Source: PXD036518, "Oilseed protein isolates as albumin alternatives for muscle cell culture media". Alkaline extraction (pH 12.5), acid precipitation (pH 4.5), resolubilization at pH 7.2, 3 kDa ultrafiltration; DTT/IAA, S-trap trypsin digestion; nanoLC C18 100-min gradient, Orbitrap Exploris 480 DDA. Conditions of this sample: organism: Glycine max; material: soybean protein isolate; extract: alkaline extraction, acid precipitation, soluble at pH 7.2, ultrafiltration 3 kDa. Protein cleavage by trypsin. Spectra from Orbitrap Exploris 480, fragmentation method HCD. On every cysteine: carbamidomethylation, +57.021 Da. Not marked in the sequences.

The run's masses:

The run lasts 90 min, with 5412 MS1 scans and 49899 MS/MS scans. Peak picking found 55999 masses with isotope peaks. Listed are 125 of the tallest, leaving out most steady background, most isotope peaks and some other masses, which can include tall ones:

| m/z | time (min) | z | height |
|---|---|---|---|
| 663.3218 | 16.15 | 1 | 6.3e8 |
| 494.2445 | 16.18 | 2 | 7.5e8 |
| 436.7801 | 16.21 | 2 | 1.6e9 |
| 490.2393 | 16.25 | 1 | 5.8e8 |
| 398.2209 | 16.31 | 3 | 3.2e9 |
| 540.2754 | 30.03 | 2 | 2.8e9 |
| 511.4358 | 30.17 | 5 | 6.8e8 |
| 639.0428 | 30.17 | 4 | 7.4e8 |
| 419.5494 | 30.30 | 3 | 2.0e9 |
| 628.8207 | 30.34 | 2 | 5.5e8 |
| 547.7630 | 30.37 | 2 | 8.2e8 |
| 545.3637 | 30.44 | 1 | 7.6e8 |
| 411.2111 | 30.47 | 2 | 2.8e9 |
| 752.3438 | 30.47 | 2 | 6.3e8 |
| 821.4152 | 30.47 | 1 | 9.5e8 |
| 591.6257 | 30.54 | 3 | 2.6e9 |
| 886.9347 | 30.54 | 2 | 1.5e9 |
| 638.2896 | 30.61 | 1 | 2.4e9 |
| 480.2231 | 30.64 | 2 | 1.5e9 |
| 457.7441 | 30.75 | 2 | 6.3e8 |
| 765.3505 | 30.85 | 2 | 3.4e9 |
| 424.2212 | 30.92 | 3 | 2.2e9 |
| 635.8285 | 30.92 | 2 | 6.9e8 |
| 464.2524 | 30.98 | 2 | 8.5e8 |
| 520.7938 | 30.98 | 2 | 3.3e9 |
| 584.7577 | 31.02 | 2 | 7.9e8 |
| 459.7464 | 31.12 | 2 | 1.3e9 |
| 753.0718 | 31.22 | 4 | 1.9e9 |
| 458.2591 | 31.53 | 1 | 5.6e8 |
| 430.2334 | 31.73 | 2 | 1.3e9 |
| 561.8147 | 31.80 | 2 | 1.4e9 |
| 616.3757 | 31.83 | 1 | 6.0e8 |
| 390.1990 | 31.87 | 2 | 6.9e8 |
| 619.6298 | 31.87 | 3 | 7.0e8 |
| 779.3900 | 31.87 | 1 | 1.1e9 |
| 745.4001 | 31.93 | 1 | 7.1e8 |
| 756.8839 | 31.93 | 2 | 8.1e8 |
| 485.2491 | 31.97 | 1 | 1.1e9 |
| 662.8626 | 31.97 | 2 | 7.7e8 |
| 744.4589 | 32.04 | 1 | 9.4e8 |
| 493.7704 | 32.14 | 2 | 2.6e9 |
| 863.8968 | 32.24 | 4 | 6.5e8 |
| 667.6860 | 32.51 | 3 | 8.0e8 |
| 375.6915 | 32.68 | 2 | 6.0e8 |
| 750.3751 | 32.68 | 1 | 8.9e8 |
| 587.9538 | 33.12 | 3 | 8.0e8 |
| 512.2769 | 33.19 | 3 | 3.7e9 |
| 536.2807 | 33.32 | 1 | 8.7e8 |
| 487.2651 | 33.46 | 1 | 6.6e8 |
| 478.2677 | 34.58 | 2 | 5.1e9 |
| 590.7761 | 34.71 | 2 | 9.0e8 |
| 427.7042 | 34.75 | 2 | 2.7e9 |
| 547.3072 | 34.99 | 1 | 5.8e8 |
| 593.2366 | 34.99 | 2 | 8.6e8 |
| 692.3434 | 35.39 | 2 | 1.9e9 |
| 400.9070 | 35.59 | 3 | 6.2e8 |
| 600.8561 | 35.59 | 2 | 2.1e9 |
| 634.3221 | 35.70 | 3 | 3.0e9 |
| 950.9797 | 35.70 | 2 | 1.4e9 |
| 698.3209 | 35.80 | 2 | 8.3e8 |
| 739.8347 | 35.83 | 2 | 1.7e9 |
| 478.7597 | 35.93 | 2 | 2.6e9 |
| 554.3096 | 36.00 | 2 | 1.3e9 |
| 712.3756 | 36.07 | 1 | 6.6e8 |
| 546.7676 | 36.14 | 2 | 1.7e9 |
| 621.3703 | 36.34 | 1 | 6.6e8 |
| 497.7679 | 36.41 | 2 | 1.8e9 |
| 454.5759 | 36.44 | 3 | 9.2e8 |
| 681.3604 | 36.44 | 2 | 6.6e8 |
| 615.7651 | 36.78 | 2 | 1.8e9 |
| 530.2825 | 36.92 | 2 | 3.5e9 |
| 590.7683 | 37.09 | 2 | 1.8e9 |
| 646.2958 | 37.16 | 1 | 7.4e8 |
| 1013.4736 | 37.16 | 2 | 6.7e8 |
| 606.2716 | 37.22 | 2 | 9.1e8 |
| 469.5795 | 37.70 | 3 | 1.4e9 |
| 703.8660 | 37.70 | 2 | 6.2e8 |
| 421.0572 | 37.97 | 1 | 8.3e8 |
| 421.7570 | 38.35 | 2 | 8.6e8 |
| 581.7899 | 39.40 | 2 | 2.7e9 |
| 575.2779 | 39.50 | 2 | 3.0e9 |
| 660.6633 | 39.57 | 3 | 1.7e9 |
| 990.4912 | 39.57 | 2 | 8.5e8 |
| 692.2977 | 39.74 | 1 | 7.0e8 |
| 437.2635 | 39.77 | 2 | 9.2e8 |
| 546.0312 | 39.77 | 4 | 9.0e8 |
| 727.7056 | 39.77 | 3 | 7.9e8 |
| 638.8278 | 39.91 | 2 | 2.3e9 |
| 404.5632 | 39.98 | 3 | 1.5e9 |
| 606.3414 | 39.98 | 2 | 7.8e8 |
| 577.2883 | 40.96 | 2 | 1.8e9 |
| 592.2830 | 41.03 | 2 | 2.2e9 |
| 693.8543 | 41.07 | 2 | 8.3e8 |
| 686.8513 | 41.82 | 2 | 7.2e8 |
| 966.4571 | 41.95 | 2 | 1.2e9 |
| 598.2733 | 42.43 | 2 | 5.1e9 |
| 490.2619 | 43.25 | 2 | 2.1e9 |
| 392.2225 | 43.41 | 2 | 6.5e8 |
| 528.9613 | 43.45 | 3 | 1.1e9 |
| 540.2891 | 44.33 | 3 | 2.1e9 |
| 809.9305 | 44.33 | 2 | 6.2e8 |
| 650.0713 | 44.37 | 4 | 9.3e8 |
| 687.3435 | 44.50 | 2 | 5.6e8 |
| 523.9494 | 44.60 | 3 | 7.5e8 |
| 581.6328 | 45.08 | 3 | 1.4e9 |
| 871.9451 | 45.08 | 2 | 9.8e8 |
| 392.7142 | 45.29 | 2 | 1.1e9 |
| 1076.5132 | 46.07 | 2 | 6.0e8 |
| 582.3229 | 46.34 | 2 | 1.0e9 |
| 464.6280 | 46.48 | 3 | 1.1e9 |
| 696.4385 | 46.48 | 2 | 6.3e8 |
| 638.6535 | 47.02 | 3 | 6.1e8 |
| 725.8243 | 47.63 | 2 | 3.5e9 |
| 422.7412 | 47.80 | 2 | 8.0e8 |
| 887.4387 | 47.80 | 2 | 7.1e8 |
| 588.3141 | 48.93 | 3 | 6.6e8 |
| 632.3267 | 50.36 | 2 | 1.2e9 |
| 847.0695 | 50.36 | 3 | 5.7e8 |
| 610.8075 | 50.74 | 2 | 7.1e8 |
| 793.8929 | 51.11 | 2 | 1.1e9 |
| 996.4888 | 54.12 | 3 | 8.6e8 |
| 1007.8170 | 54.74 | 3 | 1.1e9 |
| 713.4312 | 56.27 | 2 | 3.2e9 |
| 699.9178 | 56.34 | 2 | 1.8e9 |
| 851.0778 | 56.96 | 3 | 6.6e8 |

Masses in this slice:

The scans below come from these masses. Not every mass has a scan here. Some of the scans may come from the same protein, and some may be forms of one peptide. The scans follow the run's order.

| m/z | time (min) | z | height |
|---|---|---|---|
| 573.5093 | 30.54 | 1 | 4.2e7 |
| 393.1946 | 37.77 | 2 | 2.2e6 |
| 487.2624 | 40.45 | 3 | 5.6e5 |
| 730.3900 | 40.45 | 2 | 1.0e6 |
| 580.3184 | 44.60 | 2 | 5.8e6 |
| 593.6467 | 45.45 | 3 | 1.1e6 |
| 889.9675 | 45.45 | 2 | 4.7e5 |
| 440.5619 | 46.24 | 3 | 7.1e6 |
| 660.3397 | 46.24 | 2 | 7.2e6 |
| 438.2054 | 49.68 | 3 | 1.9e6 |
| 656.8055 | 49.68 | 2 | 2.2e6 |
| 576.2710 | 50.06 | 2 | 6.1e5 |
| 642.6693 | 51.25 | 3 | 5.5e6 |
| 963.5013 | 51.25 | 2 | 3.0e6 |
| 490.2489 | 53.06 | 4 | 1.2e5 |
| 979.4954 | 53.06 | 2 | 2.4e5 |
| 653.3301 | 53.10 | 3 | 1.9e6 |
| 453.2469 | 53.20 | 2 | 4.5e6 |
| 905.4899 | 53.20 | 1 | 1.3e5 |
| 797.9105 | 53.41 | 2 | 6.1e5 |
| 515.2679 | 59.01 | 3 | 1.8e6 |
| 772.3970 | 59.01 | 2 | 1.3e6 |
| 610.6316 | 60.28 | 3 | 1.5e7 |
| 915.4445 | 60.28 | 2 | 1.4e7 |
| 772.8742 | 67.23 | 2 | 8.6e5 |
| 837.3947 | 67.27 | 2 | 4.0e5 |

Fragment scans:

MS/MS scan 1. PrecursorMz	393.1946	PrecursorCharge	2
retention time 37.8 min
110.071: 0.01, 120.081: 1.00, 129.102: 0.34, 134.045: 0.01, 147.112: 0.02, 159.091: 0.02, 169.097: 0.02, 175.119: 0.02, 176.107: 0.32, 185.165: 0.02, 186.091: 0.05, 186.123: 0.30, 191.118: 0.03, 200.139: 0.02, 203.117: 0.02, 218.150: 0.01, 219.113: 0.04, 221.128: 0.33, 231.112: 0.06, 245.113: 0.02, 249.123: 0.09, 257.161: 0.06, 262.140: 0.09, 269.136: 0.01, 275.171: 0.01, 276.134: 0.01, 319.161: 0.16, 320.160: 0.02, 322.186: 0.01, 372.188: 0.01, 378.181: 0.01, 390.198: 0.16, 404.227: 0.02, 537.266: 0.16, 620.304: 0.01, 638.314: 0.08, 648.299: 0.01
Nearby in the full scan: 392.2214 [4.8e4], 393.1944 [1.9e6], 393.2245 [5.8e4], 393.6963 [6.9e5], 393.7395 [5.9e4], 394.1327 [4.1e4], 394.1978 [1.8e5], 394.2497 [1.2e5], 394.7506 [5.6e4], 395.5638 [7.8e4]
Interpretation: FTFAGKD
Assignment confidence: high
Close rivals: none
Source protein: Sucrose-binding protein (SBP, Q04672)
Labelled peaks: 134.045 y1, 262.140 y2, 319.161 y3, 390.198 y4, 537.266 y5, 269.136 y5^2, 638.314 y6, 249.123 b2, 245.113 y2-NH3, 372.188 y4-H2O, 620.304 y6-H2O, 231.112 b2-H2O, 378.181 b3-H2O, 221.128 a2, 186.123 GK internal, 191.118 FA-CO internal, 219.113 FA internal, 257.161 AGK internal, 276.134 FAG internal, 320.160 TFA internal, 404.227 FAGK internal, 120.081 immonium F

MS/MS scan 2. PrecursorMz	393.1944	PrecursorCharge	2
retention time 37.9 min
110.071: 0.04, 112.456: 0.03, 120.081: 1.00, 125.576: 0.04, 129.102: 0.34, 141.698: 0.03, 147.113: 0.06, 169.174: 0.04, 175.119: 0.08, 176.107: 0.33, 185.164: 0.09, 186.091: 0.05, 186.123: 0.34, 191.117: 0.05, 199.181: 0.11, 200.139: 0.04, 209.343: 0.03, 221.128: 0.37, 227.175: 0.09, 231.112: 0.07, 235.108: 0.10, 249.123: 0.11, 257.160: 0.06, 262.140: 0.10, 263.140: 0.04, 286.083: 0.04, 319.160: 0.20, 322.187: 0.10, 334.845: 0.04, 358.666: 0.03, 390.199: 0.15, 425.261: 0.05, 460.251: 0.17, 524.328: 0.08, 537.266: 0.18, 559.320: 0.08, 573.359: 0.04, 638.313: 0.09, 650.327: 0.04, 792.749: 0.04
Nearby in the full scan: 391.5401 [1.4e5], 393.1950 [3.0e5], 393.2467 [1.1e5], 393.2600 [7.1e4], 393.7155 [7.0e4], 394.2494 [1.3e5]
Same precursor as scan 1 and at about the same time. Shared peaks include that scan's b2, y2, y3, y4, y5 and y6.
Interpretation: FTFAGKD
Assignment confidence: high
Close rivals: none
Source protein: Sucrose-binding protein (SBP, Q04672)
Labelled peaks: 262.140 y2, 319.160 y3, 390.199 y4, 537.266 y5, 638.313 y6, 249.123 b2, 231.112 b2-H2O, 221.128 a2, 186.123 GK internal, 257.160 AGK internal, 120.081 immonium F

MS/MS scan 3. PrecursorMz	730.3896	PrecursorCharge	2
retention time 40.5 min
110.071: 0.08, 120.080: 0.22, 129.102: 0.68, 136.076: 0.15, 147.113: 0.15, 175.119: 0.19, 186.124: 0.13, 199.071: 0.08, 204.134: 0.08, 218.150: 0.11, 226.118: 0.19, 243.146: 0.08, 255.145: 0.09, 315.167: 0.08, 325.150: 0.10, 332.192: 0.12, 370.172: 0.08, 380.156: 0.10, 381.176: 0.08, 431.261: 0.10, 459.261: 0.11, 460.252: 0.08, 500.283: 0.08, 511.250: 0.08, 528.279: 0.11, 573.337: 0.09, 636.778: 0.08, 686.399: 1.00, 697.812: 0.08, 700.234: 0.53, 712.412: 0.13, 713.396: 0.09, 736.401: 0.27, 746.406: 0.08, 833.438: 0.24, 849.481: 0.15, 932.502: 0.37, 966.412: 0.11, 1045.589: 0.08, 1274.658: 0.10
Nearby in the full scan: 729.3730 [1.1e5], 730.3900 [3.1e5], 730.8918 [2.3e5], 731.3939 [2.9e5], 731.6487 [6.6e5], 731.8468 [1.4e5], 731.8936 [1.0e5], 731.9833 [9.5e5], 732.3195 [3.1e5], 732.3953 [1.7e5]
Interpretation: GKDNIVSSLDNVAK
Assignment confidence: high
Close rivals: none
Source protein: Sucrose-binding protein (SBP, Q04672)
Labelled peaks: 147.113 y1, 218.150 y2, 431.261 y4, 746.406 y7, 833.438 y8, 932.502 y9, 1045.589 y10, 1274.658 y12, 186.124 b2, 528.279 b5, 129.102 y1-H2O, 511.250 b5-NH3, 500.283 a5

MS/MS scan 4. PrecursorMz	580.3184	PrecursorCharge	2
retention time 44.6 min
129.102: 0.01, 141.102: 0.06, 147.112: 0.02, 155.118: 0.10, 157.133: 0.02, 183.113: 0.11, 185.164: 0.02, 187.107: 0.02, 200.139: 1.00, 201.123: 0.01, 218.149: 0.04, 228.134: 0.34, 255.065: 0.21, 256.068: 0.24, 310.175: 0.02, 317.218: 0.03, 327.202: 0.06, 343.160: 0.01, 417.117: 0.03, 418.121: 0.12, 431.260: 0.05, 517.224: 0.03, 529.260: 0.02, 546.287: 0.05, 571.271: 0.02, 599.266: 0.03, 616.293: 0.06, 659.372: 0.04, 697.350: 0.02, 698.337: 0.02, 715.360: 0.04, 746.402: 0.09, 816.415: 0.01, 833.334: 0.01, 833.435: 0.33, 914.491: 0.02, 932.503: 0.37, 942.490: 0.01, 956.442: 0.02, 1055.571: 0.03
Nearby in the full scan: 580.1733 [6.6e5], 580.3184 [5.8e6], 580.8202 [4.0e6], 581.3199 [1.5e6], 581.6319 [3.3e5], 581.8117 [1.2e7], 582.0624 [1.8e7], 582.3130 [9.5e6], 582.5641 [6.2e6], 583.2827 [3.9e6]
Compared with scan 3, this peptide measures about 300.14 Da lighter. The peaks in common include that scan's y1, y2, y4, y7, y8 and y9. Moved by the same mass: scan 3's b5 to 228.134 (b2 here).
Interpretation: NIVSSLDNVAK
Assignment confidence: high
Close rivals: none
Source protein: Sucrose-binding protein (SBP, Q04672)
Labelled peaks: 147.112 y1, 218.149 y2, 317.218 y3, 431.260 y4, 546.287 y5, 659.372 y6, 746.402 y7, 833.435 y8, 932.503 y9, 228.134 b2, 327.202 b3, 942.490 b9, 129.102 y1-H2O, 201.123 y2-NH3, 529.260 y5-NH3, 816.415 y8-NH3, 914.491 y9-H2O, 310.175 b3-NH3, 200.139 a2, 187.107 VS internal, 343.160 LDN internal

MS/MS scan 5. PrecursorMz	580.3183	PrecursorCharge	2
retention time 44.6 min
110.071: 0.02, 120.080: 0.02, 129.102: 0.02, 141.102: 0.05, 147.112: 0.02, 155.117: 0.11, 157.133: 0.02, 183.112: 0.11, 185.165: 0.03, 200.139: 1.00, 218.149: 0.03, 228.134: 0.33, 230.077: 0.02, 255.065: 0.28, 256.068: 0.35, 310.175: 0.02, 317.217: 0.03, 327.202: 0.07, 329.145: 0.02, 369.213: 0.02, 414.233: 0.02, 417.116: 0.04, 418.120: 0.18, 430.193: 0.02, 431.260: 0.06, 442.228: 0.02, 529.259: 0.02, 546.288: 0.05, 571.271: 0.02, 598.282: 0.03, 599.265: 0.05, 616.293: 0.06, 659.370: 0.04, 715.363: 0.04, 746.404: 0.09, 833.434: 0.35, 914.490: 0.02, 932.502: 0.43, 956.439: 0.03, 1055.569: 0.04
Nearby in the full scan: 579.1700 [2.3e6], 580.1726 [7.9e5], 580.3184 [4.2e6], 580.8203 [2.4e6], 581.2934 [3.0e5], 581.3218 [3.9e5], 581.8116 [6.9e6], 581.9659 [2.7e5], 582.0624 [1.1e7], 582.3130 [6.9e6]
The same precursor as scan 4 and at about the same time. Recurring here: that scan's y2, y3, y4, y5, y6, y7, y8 and y9.
Interpretation: NIVSSLDNVAK
Assignment confidence: high
Close rivals: none
Source protein: Sucrose-binding protein (SBP, Q04672)
Labelled peaks: 147.112 y1, 218.149 y2, 317.217 y3, 431.260 y4, 546.288 y5, 659.370 y6, 746.404 y7, 833.434 y8, 932.502 y9, 228.134 b2, 327.202 b3, 414.233 b4, 129.102 y1-H2O, 529.259 y5-NH3, 914.490 y9-H2O, 310.175 b3-NH3, 200.139 a2, 230.077 DN internal, 329.145 DNV internal, 430.193 SLDN internal, 442.228 LDNV internal

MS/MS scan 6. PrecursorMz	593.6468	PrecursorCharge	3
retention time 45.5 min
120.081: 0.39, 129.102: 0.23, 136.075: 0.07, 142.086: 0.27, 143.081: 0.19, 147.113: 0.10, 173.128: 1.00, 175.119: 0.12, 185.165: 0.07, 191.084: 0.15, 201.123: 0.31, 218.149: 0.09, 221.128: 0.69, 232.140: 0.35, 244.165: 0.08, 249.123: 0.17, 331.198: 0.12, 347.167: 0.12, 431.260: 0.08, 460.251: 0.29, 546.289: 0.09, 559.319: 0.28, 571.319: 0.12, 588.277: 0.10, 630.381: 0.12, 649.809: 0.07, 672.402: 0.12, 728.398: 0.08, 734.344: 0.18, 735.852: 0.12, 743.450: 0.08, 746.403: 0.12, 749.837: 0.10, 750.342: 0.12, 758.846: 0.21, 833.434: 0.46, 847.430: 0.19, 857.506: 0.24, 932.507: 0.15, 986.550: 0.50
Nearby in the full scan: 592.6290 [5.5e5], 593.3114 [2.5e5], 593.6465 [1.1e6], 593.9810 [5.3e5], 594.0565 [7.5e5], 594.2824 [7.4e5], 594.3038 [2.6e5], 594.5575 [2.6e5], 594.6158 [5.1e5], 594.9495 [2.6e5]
Against scan 3, the neutral mass is about 319.15 Da heavier. Shared peaks include scan 3's y1, y2, y4, y7, y8 and y9. Shifted by that mass: scan 3's b5 to 847.430 (b8 here).
Interpretation: TFAGKDNIVSSLDNVAK
Assignment confidence: high
Close rivals: none
Source protein: Sucrose-binding protein (SBP, Q04672)
Labelled peaks: 147.113 y1, 218.149 y2, 431.260 y4, 546.289 y5, 746.403 y7, 833.434 y8, 932.507 y9, 249.123 b2, 734.344 b7, 847.430 b8, 129.102 y1-H2O, 201.123 y2-NH3, 728.398 y7-H2O, 571.319 y11-H2O^2, 221.128 a2, 120.081 immonium F

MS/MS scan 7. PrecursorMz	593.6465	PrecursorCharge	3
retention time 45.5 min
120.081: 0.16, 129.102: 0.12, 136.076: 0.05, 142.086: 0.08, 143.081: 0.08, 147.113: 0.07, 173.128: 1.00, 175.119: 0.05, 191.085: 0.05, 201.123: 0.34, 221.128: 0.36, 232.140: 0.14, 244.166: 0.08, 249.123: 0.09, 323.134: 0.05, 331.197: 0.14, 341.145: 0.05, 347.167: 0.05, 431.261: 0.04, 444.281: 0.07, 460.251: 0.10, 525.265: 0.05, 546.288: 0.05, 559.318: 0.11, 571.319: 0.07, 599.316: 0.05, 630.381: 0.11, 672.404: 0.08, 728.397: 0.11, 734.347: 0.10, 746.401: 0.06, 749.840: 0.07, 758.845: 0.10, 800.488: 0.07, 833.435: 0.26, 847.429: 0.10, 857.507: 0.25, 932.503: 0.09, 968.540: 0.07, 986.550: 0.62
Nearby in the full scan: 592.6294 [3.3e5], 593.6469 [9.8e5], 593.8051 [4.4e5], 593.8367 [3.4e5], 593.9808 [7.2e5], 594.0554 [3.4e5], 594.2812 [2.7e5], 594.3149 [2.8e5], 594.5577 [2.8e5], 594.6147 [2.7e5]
Same precursor as scan 6 and at about the same time. The peaks in common include that scan's b7, b8, y1, y4, y5, y7, y8 and y9.
Interpretation: TFAGKDNIVSSLDNVAK
Assignment confidence: high
Close rivals: none
Source protein: Sucrose-binding protein (SBP, Q04672)
Labelled peaks: 147.113 y1, 431.261 y4, 546.288 y5, 746.401 y7, 833.435 y8, 932.503 y9, 249.123 b2, 734.347 b7, 847.429 b8, 129.102 y1-H2O, 201.123 y2-NH3, 728.397 y7-H2O, 571.319 y11-H2O^2, 221.128 a2, 120.081 immonium F

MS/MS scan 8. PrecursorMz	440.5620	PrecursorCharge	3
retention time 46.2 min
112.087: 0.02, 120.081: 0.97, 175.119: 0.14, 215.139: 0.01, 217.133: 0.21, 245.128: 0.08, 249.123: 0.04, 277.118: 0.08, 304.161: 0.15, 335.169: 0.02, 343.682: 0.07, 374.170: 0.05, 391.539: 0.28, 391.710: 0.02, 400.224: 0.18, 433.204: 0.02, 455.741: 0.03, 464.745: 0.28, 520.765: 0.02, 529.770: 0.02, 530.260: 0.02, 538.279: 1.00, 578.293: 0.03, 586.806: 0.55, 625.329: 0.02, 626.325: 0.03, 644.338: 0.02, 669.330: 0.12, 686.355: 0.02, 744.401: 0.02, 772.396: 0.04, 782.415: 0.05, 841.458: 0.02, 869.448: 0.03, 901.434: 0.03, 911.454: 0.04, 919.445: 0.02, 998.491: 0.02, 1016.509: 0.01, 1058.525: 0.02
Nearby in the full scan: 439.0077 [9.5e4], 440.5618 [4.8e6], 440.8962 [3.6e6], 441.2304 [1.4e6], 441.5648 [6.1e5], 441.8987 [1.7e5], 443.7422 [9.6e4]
Interpretation: FPFELPREER
Assignment confidence: high
Close rivals: none
Source protein: Sucrose-binding protein (SBP, Q04672)
Labelled peaks: 175.119 y1, 304.161 y2, 433.204 y3, 686.355 y5, 343.682 y5^2, 400.224 y6^2, 464.745 y7^2, 538.279 y8^2, 586.806 y9^2, 391.539 y9^3, 245.128 b2, 1016.509 b8, 669.330 y5-NH3, 335.169 y5-NH3^2, 782.415 y6-NH3, 391.710 y6-NH3^2, 911.454 y7-NH3, 455.741 y7-H2O^2, 1058.525 y8-NH3, 529.770 y8-NH3^2, 578.293 y9-NH3^2, 217.133 a2, 249.123 FE-CO internal, 277.118 FE internal, 374.170 PFE internal, 112.087 immonium R-NH3, 120.081 immonium F

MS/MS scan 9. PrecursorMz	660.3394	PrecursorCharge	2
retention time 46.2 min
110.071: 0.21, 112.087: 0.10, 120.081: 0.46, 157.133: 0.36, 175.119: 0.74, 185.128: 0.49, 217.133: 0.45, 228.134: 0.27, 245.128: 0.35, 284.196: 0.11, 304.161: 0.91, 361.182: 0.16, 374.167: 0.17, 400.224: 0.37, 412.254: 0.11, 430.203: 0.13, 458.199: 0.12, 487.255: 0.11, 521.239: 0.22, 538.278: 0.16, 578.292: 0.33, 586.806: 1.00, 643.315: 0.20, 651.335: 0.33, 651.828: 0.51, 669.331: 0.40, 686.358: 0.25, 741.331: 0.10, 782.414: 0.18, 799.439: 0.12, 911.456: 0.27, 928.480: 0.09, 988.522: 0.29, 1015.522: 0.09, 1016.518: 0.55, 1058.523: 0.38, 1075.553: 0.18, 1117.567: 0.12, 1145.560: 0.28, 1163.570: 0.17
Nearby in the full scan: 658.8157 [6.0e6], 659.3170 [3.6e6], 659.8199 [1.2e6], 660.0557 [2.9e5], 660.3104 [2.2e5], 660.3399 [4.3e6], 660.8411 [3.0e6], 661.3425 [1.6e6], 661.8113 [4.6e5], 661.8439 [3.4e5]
Same neutral mass as scan 8, in a different charge state and at about the same time. The peaks in common include scan 8's b2, b8, y1, y2, y5, y6^2, y8^2 and y9^2.
Interpretation: FPFELPREER
Assignment confidence: high
Close rivals: none
Source protein: Sucrose-binding protein (SBP, Q04672)
Labelled peaks: 175.119 y1, 304.161 y2, 686.358 y5, 799.439 y6, 400.224 y6^2, 928.480 y7, 1075.553 y8, 538.278 y8^2, 586.806 y9^2, 245.128 b2, 521.239 b4, 1016.518 b8, 1145.560 b9, 669.331 y5-NH3, 782.414 y6-NH3, 911.456 y7-NH3, 1058.523 y8-NH3, 578.292 y9-NH3^2, 217.133 a2, 988.522 a8, 1117.567 a9, 651.335 parent-H2O^2, 651.828 parent-NH3^2, 374.167 PFE internal, 487.255 PFEL internal, 112.087 immonium R-NH3, 120.081 immonium F

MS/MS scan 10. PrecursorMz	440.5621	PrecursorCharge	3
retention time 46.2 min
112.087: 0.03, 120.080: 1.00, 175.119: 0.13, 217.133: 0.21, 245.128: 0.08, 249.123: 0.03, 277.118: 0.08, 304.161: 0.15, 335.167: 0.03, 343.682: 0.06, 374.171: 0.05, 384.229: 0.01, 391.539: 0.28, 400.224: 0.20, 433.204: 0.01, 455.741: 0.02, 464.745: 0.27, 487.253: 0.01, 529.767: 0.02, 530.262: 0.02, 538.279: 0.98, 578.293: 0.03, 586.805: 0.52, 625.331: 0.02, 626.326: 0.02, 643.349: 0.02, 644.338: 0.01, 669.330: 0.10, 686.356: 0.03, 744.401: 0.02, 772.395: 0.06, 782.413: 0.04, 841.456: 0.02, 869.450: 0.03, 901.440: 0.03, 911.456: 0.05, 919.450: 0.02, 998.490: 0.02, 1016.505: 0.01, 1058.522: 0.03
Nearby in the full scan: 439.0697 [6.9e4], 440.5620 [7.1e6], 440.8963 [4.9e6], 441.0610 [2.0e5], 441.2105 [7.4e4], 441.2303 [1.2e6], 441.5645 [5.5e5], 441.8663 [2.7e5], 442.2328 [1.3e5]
Same neutral mass as scan 9, in a different charge state and at about the same time. Shared peaks include that scan's b2, y1, y2, y5, y6^2, y8^2 and y9^2.
Interpretation: FPFELPREER
Assignment confidence: high
Close rivals: none
Source protein: Sucrose-binding protein (SBP, Q04672)
Labelled peaks: 175.119 y1, 304.161 y2, 433.204 y3, 686.356 y5, 343.682 y5^2, 400.224 y6^2, 464.745 y7^2, 538.279 y8^2, 586.805 y9^2, 391.539 y9^3, 245.128 b2, 669.330 y5-NH3, 335.167 y5-NH3^2, 782.413 y6-NH3, 911.456 y7-NH3, 455.741 y7-H2O^2, 1058.522 y8-NH3, 529.767 y8-NH3^2, 578.293 y9-NH3^2, 217.133 a2, 249.123 FE-CO internal, 277.118 FE internal, 374.171 PFE internal, 487.253 PFEL internal, 112.087 immonium R-NH3, 120.080 immonium F

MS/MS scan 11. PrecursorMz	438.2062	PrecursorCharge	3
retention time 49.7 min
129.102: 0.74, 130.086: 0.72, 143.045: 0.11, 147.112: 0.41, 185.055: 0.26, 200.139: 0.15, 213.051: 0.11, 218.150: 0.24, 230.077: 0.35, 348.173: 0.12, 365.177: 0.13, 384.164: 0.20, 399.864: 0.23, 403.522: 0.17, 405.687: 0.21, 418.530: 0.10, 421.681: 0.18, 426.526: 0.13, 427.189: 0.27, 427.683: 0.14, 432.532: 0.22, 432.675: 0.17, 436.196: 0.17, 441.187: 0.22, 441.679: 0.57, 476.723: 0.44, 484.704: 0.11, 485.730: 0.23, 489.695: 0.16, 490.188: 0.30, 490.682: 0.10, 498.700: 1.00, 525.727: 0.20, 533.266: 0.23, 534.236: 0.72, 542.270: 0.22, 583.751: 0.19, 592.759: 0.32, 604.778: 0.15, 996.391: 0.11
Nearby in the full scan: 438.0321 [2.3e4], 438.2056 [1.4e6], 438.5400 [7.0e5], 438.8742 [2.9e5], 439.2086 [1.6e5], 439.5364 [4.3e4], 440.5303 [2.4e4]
Interpretation: DNIVSSLDNVAK with a calcium ion in place of two protons (+37.947 Da); the site is not settled
Assignment confidence: fairly high
Close rivals: none
Source protein: Sucrose-binding protein (SBP, Q04672)
Labelled peaks: 147.112 y1, 218.150 y2, 436.196 y8^2, 485.730 y9^2, 542.270 y10^2, 399.864 y11^3, 230.077 b2, 996.391 b9, 129.102 y1-H2O, 130.086 y1-NH3, 200.139 y2-H2O, 384.164 y7-NH3^2, 427.189 y8-H2O^2, 427.683 y8-NH3^2, 476.723 y9-H2O^2, 533.266 y10-H2O^2, 213.051 b2-NH3, 432.532 parent-NH3^3

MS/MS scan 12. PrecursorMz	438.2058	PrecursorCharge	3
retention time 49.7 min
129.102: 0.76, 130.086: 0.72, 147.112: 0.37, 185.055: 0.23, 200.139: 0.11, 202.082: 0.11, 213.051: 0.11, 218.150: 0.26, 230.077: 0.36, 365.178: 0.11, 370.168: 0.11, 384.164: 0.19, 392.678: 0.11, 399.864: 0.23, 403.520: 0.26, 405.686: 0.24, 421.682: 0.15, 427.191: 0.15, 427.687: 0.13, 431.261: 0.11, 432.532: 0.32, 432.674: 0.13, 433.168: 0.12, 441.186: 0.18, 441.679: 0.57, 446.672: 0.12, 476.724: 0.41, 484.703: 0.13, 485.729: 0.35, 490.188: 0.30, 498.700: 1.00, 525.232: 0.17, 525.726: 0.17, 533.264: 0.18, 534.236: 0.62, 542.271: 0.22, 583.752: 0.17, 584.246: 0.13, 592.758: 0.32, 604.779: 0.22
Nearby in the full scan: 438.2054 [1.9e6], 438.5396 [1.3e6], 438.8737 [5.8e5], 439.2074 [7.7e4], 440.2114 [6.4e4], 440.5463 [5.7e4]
The same precursor as scan 11 and at about the same time. Recurring here: that scan's b2, y1, y2, y9^2, y10^2 and y11^3.
Interpretation: DNIVSSLDNVAK with a calcium ion in place of two protons (+37.947 Da) (unlocalised)
Assignment confidence: fairly high
Close rivals: none
Source protein: Sucrose-binding protein (SBP, Q04672)
Labelled peaks: 147.112 y1, 218.150 y2, 431.261 y4, 392.678 y7^2, 485.729 y9^2, 542.271 y10^2, 399.864 y11^3, 230.077 b2, 129.102 y1-H2O, 130.086 y1-NH3, 200.139 y2-H2O, 384.164 y7-NH3^2, 427.191 y8-H2O^2, 476.724 y9-H2O^2, 533.264 y10-H2O^2, 213.051 b2-NH3, 202.082 a2, 432.532 parent-NH3^3

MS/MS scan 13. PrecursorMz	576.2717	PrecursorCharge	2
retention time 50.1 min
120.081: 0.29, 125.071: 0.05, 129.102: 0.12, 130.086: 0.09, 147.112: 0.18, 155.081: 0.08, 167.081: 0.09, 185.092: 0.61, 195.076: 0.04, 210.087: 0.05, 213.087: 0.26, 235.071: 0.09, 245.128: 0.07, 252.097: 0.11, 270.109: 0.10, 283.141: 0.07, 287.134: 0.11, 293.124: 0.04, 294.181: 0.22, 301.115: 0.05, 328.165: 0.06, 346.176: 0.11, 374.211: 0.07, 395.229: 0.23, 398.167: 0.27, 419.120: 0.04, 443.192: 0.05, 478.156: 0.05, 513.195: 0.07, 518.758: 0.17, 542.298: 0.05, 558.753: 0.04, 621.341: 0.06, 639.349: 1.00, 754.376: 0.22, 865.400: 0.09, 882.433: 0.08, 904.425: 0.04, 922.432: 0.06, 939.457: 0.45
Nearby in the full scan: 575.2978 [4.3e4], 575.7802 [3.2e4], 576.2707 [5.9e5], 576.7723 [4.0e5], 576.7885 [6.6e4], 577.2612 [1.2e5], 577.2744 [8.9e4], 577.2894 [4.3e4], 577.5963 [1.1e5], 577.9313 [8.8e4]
Interpretation: DPGQDPFTFK
Assignment confidence: high
Close rivals: none
Source protein: peptidylprolyl isomerase (GLYMA_13G258500, K7M1X9)
Labelled peaks: 147.112 y1, 294.181 y2, 395.229 y3, 542.298 y4, 639.349 y5, 754.376 y6, 882.433 y7, 939.457 y8, 518.758 y9^2, 213.087 b2, 270.109 b3, 398.167 b4, 513.195 b5, 129.102 y1-H2O, 130.086 y1-NH3, 621.341 y5-H2O, 865.400 y7-NH3, 922.432 y8-NH3, 195.076 b2-H2O, 252.097 b3-H2O, 185.092 a2, 155.081 PG internal, 245.128 PF internal, 283.141 PGQ internal, 301.115 GQD internal, 328.165 PFT-H2O internal, 346.176 PFT internal, 120.081 immonium F

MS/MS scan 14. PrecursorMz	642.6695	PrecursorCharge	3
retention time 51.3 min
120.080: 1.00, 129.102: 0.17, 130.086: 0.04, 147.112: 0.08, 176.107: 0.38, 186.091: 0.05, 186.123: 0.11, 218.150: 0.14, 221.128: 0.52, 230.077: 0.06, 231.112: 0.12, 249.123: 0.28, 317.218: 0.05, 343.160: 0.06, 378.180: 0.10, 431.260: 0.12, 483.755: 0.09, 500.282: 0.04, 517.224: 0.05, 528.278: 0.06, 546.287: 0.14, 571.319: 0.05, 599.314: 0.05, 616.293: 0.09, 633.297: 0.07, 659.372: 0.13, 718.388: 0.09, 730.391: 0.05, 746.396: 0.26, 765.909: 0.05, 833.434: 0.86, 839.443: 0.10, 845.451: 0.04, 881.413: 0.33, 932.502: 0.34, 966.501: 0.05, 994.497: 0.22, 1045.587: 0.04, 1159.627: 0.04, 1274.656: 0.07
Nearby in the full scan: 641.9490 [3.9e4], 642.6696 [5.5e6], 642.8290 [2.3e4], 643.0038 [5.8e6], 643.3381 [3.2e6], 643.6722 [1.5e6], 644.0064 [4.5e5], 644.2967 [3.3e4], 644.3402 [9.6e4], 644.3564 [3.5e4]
Against scan 6, the neutral mass is about 147.07 Da heavier. Recurring here: that scan's y1, y2, y4, y5, y7, y8 and y9. Moved by the same mass: scan 6's b7 to 881.413 (b8 here), b8 to 994.497 (b9 here).
Interpretation: FTFAGKDNIVSSLDNVAK
Assignment confidence: high
Close rivals: none
Source protein: Sucrose-binding protein (SBP, Q04672)
Labelled peaks: 147.112 y1, 218.150 y2, 317.218 y3, 431.260 y4, 546.287 y5, 659.372 y6, 746.396 y7, 833.434 y8, 932.502 y9, 1045.587 y10, 1159.627 y11, 1274.656 y12, 730.391 y14^2, 765.909 y15^2, 839.443 y16^2, 249.123 b2, 881.413 b8, 994.497 b9, 129.102 y1-H2O, 130.086 y1-NH3, 528.278 y5-H2O, 571.319 y11-H2O^2, 231.112 b2-H2O, 378.180 b3-H2O, 221.128 a2, 966.501 a9, 186.123 GK internal, 230.077 DN internal, 343.160 DNI internal, 120.080 immonium F

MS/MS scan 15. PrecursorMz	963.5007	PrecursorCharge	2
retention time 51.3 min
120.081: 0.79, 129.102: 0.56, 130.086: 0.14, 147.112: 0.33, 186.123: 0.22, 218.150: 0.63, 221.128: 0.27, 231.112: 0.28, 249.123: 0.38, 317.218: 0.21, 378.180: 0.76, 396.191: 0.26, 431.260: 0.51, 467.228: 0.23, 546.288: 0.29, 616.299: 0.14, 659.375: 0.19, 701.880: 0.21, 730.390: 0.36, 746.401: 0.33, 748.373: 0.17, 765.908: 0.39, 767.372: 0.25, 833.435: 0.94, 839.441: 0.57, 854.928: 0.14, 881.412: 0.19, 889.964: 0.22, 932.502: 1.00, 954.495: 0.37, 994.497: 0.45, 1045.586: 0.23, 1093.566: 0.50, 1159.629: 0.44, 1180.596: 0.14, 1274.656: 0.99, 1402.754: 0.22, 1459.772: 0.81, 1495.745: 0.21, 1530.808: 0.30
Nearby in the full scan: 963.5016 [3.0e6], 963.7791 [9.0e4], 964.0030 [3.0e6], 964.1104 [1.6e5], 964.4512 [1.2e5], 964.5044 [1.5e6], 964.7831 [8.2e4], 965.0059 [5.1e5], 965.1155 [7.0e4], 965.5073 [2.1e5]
The same neutral mass as scan 14, in a different charge state and at about the same time. Recurring here: scan 14's y8, y9, y10, y11, y12, y14^2, y15^2 and y16^2.
Interpretation: FTFAGKDNIVSSLDNVAK
Assignment confidence: high
Close rivals: none
Source protein: Sucrose-binding protein (SBP, Q04672)
Labelled peaks: 147.112 y1, 218.150 y2, 317.218 y3, 431.260 y4, 546.288 y5, 659.375 y6, 746.401 y7, 833.435 y8, 932.502 y9, 1045.586 y10, 1159.629 y11, 1274.656 y12, 1402.754 y13, 701.880 y13^2, 1459.772 y14, 730.390 y14^2, 1530.808 y15, 765.908 y15^2, 839.441 y16^2, 889.964 y17^2, 249.123 b2, 396.191 b3, 467.228 b4, 767.372 b7, 881.412 b8, 994.497 b9, 1093.566 b10, 1180.596 b11, 1495.745 b14, 748.373 b14^2, 854.928 b16^2, 129.102 y1-H2O, 130.086 y1-NH3, 231.112 b2-H2O, 378.180 b3-H2O, 221.128 a2, 954.495 parent-H2O^2, 186.123 GK internal, 120.081 immonium F

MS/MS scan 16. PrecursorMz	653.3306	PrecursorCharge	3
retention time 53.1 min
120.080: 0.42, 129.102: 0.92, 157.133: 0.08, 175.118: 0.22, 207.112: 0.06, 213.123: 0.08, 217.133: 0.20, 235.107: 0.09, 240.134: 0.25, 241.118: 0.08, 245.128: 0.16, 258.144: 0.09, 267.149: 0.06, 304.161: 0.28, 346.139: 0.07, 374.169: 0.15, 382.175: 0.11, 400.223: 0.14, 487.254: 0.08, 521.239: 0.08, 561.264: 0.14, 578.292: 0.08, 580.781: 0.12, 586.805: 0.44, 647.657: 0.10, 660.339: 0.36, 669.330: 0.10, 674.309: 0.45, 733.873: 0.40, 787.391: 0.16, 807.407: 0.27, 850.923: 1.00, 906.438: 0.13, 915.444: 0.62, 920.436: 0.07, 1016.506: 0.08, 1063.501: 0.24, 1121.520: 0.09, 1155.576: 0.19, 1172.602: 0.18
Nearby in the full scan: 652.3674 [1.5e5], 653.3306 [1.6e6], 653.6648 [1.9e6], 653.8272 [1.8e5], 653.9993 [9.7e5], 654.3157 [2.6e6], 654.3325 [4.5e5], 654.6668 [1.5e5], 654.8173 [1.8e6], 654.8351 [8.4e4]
Against scan 10, the neutral mass is about 638.31 Da heavier. The peaks in common include that scan's y1, y2, y6^2 and y9^2.
Interpretation: KESFFFPFELPREER
Assignment confidence: high
Close rivals: none
Source protein: Sucrose-binding protein (SBP, Q04672)
Labelled peaks: 175.118 y1, 304.161 y2, 400.223 y6^2, 1172.602 y9, 586.805 y9^2, 660.339 y10^2, 733.873 y11^2, 807.407 y12^2, 850.923 y13^2, 915.444 y14^2, 258.144 b2, 669.330 y5-NH3, 1155.576 y9-NH3, 578.292 y9-NH3^2, 906.438 y14-H2O^2, 240.134 b2-H2O, 241.118 b2-NH3, 647.657 parent-NH3^3, 207.112 SF-CO internal, 217.133 FP-CO internal, 235.107 SF internal, 245.128 FP internal, 374.169 PFE internal, 382.175 SFF internal, 487.254 PFEL internal, 521.239 FPFE internal, 120.080 immonium F

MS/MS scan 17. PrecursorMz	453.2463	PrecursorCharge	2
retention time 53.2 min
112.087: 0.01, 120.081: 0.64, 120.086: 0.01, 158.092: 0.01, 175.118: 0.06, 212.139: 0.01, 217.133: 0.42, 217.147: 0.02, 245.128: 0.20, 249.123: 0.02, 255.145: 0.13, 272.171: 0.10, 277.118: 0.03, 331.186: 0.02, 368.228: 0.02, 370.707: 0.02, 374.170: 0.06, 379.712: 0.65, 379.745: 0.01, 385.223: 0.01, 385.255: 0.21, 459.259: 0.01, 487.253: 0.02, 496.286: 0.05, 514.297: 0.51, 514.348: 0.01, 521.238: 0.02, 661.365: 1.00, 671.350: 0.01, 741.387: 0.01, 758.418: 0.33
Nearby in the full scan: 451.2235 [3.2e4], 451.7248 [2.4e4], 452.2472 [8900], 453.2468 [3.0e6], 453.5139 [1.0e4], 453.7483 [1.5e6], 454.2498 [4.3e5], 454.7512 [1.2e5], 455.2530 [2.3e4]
Compared with scan 8, this peptide measures about 414.19 Da lighter. Recurring here: scan 8's b2 and y1. Moved by the same mass, divided by the ion's charge: scan 8's y5 to 272.171 (y2 here), y8^2 to 331.186 (y5^2 here), y9^2 to 379.712 (y6^2 here).
Interpretation: FPFELPR
Assignment confidence: high
Close rivals: none
Source protein: Sucrose-binding protein (SBP, Q04672)
Labelled peaks: 175.118 y1, 272.171 y2, 385.255 y3, 514.297 y4, 661.365 y5, 331.186 y5^2, 758.418 y6, 379.712 y6^2, 245.128 b2, 521.238 b4, 158.092 y1-NH3, 255.145 y2-NH3, 368.228 y3-NH3, 496.286 y4-H2O, 741.387 y6-NH3, 370.707 y6-H2O^2, 217.133 a2, 249.123 FE-CO internal, 277.118 FE internal, 374.170 PFE internal, 487.253 PFEL internal, 112.087 immonium R-NH3, 120.081 immonium F

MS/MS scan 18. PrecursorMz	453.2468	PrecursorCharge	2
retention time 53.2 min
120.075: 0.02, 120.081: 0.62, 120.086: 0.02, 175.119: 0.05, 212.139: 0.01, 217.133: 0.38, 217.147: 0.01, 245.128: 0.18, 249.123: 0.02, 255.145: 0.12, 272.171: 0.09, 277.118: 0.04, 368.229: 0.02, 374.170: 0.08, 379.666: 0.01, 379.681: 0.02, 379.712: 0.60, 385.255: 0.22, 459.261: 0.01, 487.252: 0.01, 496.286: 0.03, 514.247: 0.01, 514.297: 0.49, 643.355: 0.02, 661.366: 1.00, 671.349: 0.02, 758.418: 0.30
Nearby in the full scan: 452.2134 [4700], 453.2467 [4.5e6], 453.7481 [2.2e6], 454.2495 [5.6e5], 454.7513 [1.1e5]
Same precursor as scan 17 and at about the same time. Recurring here: that scan's b2, y1, y2, y3, y4, y5, y6 and y6^2.
Interpretation: FPFELPR
Assignment confidence: high
Close rivals: none
Source protein: Sucrose-binding protein (SBP, Q04672)
Labelled peaks: 175.119 y1, 272.171 y2, 385.255 y3, 514.297 y4, 661.366 y5, 758.418 y6, 379.712 y6^2, 245.128 b2, 255.145 y2-NH3, 368.229 y3-NH3, 496.286 y4-H2O, 643.355 y5-H2O, 217.133 a2, 249.123 FE-CO internal, 277.118 FE internal, 374.170 PFE internal, 487.252 PFEL internal, 120.081 immonium F

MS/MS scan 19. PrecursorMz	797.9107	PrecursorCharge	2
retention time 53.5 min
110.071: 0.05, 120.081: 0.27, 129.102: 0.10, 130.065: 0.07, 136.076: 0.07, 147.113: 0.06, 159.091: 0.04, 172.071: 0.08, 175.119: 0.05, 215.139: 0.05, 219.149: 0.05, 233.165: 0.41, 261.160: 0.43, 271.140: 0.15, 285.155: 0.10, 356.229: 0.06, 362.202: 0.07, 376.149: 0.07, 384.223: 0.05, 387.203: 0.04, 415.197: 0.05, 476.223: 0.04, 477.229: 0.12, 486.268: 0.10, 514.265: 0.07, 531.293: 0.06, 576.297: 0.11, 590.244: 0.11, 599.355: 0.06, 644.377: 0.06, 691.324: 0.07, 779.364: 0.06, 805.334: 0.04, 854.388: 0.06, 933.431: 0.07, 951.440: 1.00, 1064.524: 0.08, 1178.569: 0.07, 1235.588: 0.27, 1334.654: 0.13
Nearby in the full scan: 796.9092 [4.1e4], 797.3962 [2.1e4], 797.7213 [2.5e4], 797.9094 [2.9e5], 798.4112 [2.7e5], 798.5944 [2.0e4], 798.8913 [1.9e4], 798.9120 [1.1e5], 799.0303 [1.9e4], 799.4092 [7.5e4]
Interpretation: LFVGNLPYDVDSQK
Assignment confidence: high
Close rivals: none
Source protein: RRM domain-containing protein (LOC100810381, I1JXD6)
Labelled peaks: 147.113 y1, 362.202 y3, 477.229 y4, 576.297 y5, 691.324 y6, 854.388 y7, 951.440 y8, 476.223 y8^2, 1064.524 y9, 1178.569 y10, 1235.588 y11, 1334.654 y12, 261.160 b2, 531.293 b5, 644.377 b6, 129.102 y1-H2O, 933.431 y8-H2O, 514.265 b5-NH3, 233.165 a2, 172.071 GN internal, 271.140 VGN internal, 285.155 GNL internal, 376.149 PYD internal, 384.223 VGNL internal, 590.244 PYDVD internal, 120.081 immonium F, 136.076 immonium Y

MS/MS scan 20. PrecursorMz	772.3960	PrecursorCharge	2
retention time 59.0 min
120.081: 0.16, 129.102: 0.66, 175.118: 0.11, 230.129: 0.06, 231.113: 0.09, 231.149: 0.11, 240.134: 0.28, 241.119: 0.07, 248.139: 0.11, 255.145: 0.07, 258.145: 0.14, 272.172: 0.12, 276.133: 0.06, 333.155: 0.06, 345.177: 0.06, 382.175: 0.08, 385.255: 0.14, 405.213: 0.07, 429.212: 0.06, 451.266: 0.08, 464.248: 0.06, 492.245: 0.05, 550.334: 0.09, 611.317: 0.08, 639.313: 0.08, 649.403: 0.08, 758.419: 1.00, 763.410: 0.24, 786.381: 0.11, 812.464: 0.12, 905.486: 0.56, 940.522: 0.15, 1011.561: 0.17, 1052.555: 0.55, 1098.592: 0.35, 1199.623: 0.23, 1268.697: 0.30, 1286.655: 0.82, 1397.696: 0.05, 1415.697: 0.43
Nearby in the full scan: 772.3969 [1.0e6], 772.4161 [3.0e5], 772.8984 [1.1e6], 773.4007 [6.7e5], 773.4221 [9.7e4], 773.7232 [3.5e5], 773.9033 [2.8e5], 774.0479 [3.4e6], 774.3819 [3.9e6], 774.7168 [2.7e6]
Compared with scan 16, this peptide measures about 414.19 Da lighter. Recurring here: scan 16's b2 and y1. Moved by the same mass: that scan's y9 to 758.419 (y6 here).
Interpretation: KESFFFPFELPR
Assignment confidence: high
Close rivals: none
Source protein: Sucrose-binding protein (SBP, Q04672)
Labelled peaks: 175.118 y1, 272.172 y2, 385.255 y3, 758.419 y6, 905.486 y7, 1052.555 y8, 1199.623 y9, 1286.655 y10, 1415.697 y11, 258.145 b2, 345.177 b3, 492.245 b4, 639.313 b5, 786.381 b6, 255.145 y2-NH3, 1397.696 y11-H2O, 240.134 b2-H2O, 241.119 b2-NH3, 464.248 a4, 611.317 a5, 382.175 SFF internal, 120.081 immonium F
Another precursor seems to contribute: QFGLSAQYVVLYR [z=2] - 276.133 b2, 333.155 b3, 451.266 y3, 550.334 y4, 649.403 y5, 812.464 y6, 940.522 y7, 1011.561 y8, 1098.592 y9, 1268.697 y11

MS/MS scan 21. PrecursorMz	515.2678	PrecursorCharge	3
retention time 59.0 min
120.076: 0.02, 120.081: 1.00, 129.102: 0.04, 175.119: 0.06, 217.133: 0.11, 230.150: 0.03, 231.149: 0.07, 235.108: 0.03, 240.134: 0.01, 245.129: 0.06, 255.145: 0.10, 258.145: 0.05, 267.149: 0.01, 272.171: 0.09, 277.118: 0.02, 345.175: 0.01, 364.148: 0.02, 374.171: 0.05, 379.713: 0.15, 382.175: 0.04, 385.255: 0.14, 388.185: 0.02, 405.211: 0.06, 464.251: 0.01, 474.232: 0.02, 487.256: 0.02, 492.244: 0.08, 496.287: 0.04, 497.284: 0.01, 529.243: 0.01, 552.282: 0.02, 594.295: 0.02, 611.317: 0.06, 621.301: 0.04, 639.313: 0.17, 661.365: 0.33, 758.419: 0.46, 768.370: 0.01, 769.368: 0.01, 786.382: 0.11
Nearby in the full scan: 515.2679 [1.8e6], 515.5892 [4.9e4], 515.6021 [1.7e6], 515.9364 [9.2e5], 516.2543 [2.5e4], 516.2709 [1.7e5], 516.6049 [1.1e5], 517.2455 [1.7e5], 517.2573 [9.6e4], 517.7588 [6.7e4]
Same neutral mass as scan 20, at another charge and at about the same time. Shared peaks include that scan's b3, b4, b5, b6, y1, y2, y3 and y6.
Interpretation: KESFFFPFELPR
Assignment confidence: high
Close rivals: none
Source protein: Sucrose-binding protein (SBP, Q04672)
Labelled peaks: 175.119 y1, 272.171 y2, 385.255 y3, 661.365 y5, 758.419 y6, 379.713 y6^2, 258.145 b2, 345.175 b3, 492.244 b4, 639.313 b5, 786.382 b6, 255.145 y2-NH3, 496.287 y4-H2O, 240.134 b2-H2O, 474.232 b4-H2O, 621.301 b5-H2O, 768.370 b6-H2O, 230.150 a2, 464.251 a4, 611.317 a5, 217.133 FP-CO internal, 235.108 SF internal, 245.129 FP internal, 277.118 FE internal, 364.148 ESF internal, 374.171 PFE internal, 382.175 SFF internal, 487.256 PFEL internal, 529.243 SFFF internal, 120.081 immonium F

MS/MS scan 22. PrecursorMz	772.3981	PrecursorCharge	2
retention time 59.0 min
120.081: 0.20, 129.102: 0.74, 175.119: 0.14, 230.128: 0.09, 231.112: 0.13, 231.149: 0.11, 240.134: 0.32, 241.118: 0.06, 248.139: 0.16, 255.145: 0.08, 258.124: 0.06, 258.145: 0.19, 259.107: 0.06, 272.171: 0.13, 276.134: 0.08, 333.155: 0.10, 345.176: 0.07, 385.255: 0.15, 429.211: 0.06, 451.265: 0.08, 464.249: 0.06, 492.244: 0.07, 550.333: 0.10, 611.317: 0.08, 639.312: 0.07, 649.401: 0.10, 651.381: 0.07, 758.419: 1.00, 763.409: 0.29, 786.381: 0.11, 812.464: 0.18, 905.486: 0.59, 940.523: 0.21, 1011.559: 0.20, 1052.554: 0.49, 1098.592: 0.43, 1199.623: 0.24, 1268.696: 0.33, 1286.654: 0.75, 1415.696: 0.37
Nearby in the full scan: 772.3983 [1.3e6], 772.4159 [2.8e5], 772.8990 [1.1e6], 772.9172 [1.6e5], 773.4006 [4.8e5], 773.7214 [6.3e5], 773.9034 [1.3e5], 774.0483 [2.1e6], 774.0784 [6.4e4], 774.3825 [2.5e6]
The same neutral mass as scan 21, at another charge and at about the same time. Recurring here: scan 21's b3, b4, b5, b6, y1, y2, y3 and y6.
Interpretation: KESFFFPFELPR
Assignment confidence: high
Close rivals: none
Source protein: Sucrose-binding protein (SBP, Q04672)
Labelled peaks: 175.119 y1, 272.171 y2, 385.255 y3, 758.419 y6, 905.486 y7, 1052.554 y8, 1199.623 y9, 1286.654 y10, 1415.696 y11, 258.145 b2, 345.176 b3, 492.244 b4, 639.312 b5, 786.381 b6, 255.145 y2-NH3, 240.134 b2-H2O, 241.118 b2-NH3, 464.249 a4, 611.317 a5, 120.081 immonium F
Another precursor seems to contribute: QFGLSAQYVVLYR [z=2] - 276.134 b2, 333.155 b3, 451.265 y3, 550.333 y4, 649.401 y5, 812.464 y6, 940.523 y7, 1011.559 y8, 1098.592 y9, 1268.696 y11

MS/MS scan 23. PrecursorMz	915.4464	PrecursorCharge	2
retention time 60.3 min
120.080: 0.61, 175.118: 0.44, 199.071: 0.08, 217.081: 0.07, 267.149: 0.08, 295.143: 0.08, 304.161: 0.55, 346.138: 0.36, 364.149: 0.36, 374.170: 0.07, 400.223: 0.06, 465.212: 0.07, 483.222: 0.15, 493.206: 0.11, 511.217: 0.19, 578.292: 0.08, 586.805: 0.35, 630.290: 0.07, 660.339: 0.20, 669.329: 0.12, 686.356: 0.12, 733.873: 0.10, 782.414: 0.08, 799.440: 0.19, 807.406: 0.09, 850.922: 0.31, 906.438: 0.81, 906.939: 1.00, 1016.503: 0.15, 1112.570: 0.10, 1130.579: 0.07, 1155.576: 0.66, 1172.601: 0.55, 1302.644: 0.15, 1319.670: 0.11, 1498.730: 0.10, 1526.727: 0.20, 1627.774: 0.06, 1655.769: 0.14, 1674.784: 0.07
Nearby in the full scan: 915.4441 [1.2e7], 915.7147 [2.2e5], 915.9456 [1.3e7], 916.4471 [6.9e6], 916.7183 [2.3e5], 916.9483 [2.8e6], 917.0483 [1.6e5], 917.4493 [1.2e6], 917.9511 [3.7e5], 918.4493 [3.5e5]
Compared with scan 16, the neutral mass is about 128.09 Da lighter. Shared peaks include that scan's y1, y2, y9, y9^2, y10^2, y11^2, y12^2 and y13^2.
Interpretation: ESFFFPFELPREER
Assignment confidence: high
Close rivals: none
Source protein: Sucrose-binding protein (SBP, Q04672)
Labelled peaks: 175.118 y1, 304.161 y2, 686.356 y5, 799.440 y6, 1172.601 y9, 586.805 y9^2, 1319.670 y10, 660.339 y10^2, 733.873 y11^2, 807.406 y12^2, 850.922 y13^2, 217.081 b2, 364.149 b3, 511.217 b4, 1526.727 b12, 1655.769 b13, 669.329 y5-NH3, 782.414 y6-NH3, 1155.576 y9-NH3, 578.292 y9-NH3^2, 1302.644 y10-NH3, 199.071 b2-H2O, 346.138 b3-H2O, 493.206 b4-H2O, 483.222 a4, 1498.730 a12, 1627.774 a13, 906.438 parent-H2O^2, 267.149 FF-CO internal, 295.143 FF internal, 374.170 PFE internal, 120.080 immonium F, 906.939 parent-H2O^2 13C

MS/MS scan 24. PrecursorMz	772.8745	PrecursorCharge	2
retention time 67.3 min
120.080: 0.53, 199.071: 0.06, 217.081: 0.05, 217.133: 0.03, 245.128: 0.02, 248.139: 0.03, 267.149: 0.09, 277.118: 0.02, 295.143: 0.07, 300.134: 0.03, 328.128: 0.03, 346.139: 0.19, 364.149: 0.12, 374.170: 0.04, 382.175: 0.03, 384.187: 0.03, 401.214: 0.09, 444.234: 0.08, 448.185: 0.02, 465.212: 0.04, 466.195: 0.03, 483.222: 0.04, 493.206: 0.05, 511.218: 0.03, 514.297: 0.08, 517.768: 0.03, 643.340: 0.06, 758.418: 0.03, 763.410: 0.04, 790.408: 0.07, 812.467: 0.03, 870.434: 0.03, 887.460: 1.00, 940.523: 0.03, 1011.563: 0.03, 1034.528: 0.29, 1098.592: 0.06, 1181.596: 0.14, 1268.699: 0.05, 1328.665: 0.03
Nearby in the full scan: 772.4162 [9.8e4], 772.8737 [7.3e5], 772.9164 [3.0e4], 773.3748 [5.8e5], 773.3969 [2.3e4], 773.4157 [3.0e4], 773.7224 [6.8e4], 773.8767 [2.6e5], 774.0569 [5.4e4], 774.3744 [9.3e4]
Against scan 23, the neutral mass is about 285.14 Da lighter. The peaks in common include that scan's b2, b3 and b4. Moved by the same mass, divided by the ion's charge: scan 23's y5 to 401.214 (y3 here), y6 to 514.297 (y4 here), y9 to 887.460 (y7 here), y9^2 to 444.234 (y7^2 here), y10 to 1034.528 (y8 here).
Interpretation: ESFFFPFELPRE
Assignment confidence: high
Close rivals: none
Source protein: Sucrose-binding protein (SBP, Q04672)
Labelled peaks: 401.214 y3, 514.297 y4, 643.340 y5, 790.408 y6, 887.460 y7, 444.234 y7^2, 1034.528 y8, 517.768 y8^2, 1181.596 y9, 1328.665 y10, 217.081 b2, 364.149 b3, 511.218 b4, 384.187 y3-NH3, 870.434 y7-NH3, 199.071 b2-H2O, 346.139 b3-H2O, 493.206 b4-H2O, 483.222 a4, 217.133 FP-CO internal, 245.128 FP internal, 267.149 FF-CO internal, 277.118 FE internal, 295.143 FF internal, 374.170 PFE internal, 382.175 SFF internal, 120.080 immonium F

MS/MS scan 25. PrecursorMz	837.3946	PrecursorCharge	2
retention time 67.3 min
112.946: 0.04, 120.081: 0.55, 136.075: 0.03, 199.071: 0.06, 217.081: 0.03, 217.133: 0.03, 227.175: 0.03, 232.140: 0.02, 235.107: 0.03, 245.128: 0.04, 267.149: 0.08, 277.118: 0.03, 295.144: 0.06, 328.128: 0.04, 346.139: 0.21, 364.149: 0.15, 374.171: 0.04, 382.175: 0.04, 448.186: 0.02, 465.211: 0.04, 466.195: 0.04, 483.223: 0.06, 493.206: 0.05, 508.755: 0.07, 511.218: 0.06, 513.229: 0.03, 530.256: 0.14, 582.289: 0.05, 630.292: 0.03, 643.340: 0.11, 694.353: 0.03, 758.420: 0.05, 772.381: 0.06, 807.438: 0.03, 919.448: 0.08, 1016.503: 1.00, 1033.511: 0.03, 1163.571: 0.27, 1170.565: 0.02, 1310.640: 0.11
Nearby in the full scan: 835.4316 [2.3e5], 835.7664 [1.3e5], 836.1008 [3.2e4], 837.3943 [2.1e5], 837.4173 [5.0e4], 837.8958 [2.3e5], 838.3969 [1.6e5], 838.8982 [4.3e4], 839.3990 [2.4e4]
Relative to scan 24, this peptide measures about 129.04 Da heavier. Shared peaks include scan 24's b2, b3 and b4. Shifted by that mass: scan 24's y3 to 530.256 (y4 here), y4 to 643.340 (y5 here), y5 to 772.381 (y6 here), y6 to 919.448 (y7 here), y7 to 1016.503 (y8 here).
Interpretation: ESFFFPFELPREE
Assignment confidence: high
Close rivals: none
Source protein: Sucrose-binding protein (SBP, Q04672)
Labelled peaks: 530.256 y4, 643.340 y5, 772.381 y6, 919.448 y7, 1016.503 y8, 508.755 y8^2, 1163.571 y9, 582.289 y9^2, 1310.640 y10, 217.081 b2, 364.149 b3, 511.218 b4, 513.229 y4-NH3, 199.071 b2-H2O, 346.139 b3-H2O, 493.206 b4-H2O, 483.223 a4, 217.133 FP-CO internal, 235.107 SF internal, 245.128 FP internal, 267.149 FF-CO internal, 277.118 FE internal, 295.144 FF internal, 374.171 PFE internal, 382.175 SFF internal, 120.081 immonium F

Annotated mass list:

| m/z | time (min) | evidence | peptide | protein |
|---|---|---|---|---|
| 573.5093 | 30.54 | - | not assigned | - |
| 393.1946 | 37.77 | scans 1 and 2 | FTFAGKD | SBP |
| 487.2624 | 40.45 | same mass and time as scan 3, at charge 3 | GKDNIVSSLDNVAK | SBP |
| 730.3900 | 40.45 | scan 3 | GKDNIVSSLDNVAK | SBP |
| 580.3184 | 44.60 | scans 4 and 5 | NIVSSLDNVAK | SBP |
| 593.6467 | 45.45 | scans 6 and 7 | TFAGKDNIVSSLDNVAK | SBP |
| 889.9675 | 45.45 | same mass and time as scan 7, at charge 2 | TFAGKDNIVSSLDNVAK | SBP |
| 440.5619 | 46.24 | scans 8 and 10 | FPFELPREER | SBP |
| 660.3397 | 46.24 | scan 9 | FPFELPREER | SBP |
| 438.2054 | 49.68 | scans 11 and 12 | DNIVSSLDNVAK plus a calcium ion in place of two protons (+37.947 Da), site not determined | SBP |
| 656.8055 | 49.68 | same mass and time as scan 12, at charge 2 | DNIVSSLDNVAK plus a calcium ion in place of two protons (+37.947 Da), site not determined | SBP |
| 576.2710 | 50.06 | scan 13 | DPGQDPFTFK | peptidylprolyl isomerase (K7M1X9) |
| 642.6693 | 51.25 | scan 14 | FTFAGKDNIVSSLDNVAK | SBP |
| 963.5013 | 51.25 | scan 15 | FTFAGKDNIVSSLDNVAK | SBP |
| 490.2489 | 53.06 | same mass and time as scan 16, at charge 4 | KESFFFPFELPREER | SBP |
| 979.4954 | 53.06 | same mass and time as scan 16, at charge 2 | KESFFFPFELPREER | SBP |
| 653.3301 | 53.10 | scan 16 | KESFFFPFELPREER | SBP |
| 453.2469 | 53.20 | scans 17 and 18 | FPFELPR | SBP |
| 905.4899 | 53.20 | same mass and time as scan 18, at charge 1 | FPFELPR | SBP |
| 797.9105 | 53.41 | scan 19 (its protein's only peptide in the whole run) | LFVGNLPYDVDSQK | RRM domain-containing protein (I1JXD6) (rests on one peptide) |
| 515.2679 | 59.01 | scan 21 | KESFFFPFELPR | SBP |
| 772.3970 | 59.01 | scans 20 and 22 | KESFFFPFELPR | SBP |
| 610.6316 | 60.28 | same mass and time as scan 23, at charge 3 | ESFFFPFELPREER | SBP |
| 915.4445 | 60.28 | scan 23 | ESFFFPFELPREER | SBP |
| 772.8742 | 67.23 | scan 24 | ESFFFPFELPRE | SBP |
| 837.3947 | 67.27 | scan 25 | ESFFFPFELPREE | SBP |

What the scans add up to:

- Scans 1, 2, 3, 4, 5, 6, 7, 8, 9, 10, 11, 12, 14, 15, 16, 17, 18, 20, 21, 22, 23, 24 and 25: 13 peptides of Sucrose-binding protein (SBP, Q04672). These scans cover residues 449-466 and 504-518 of its 524 residues.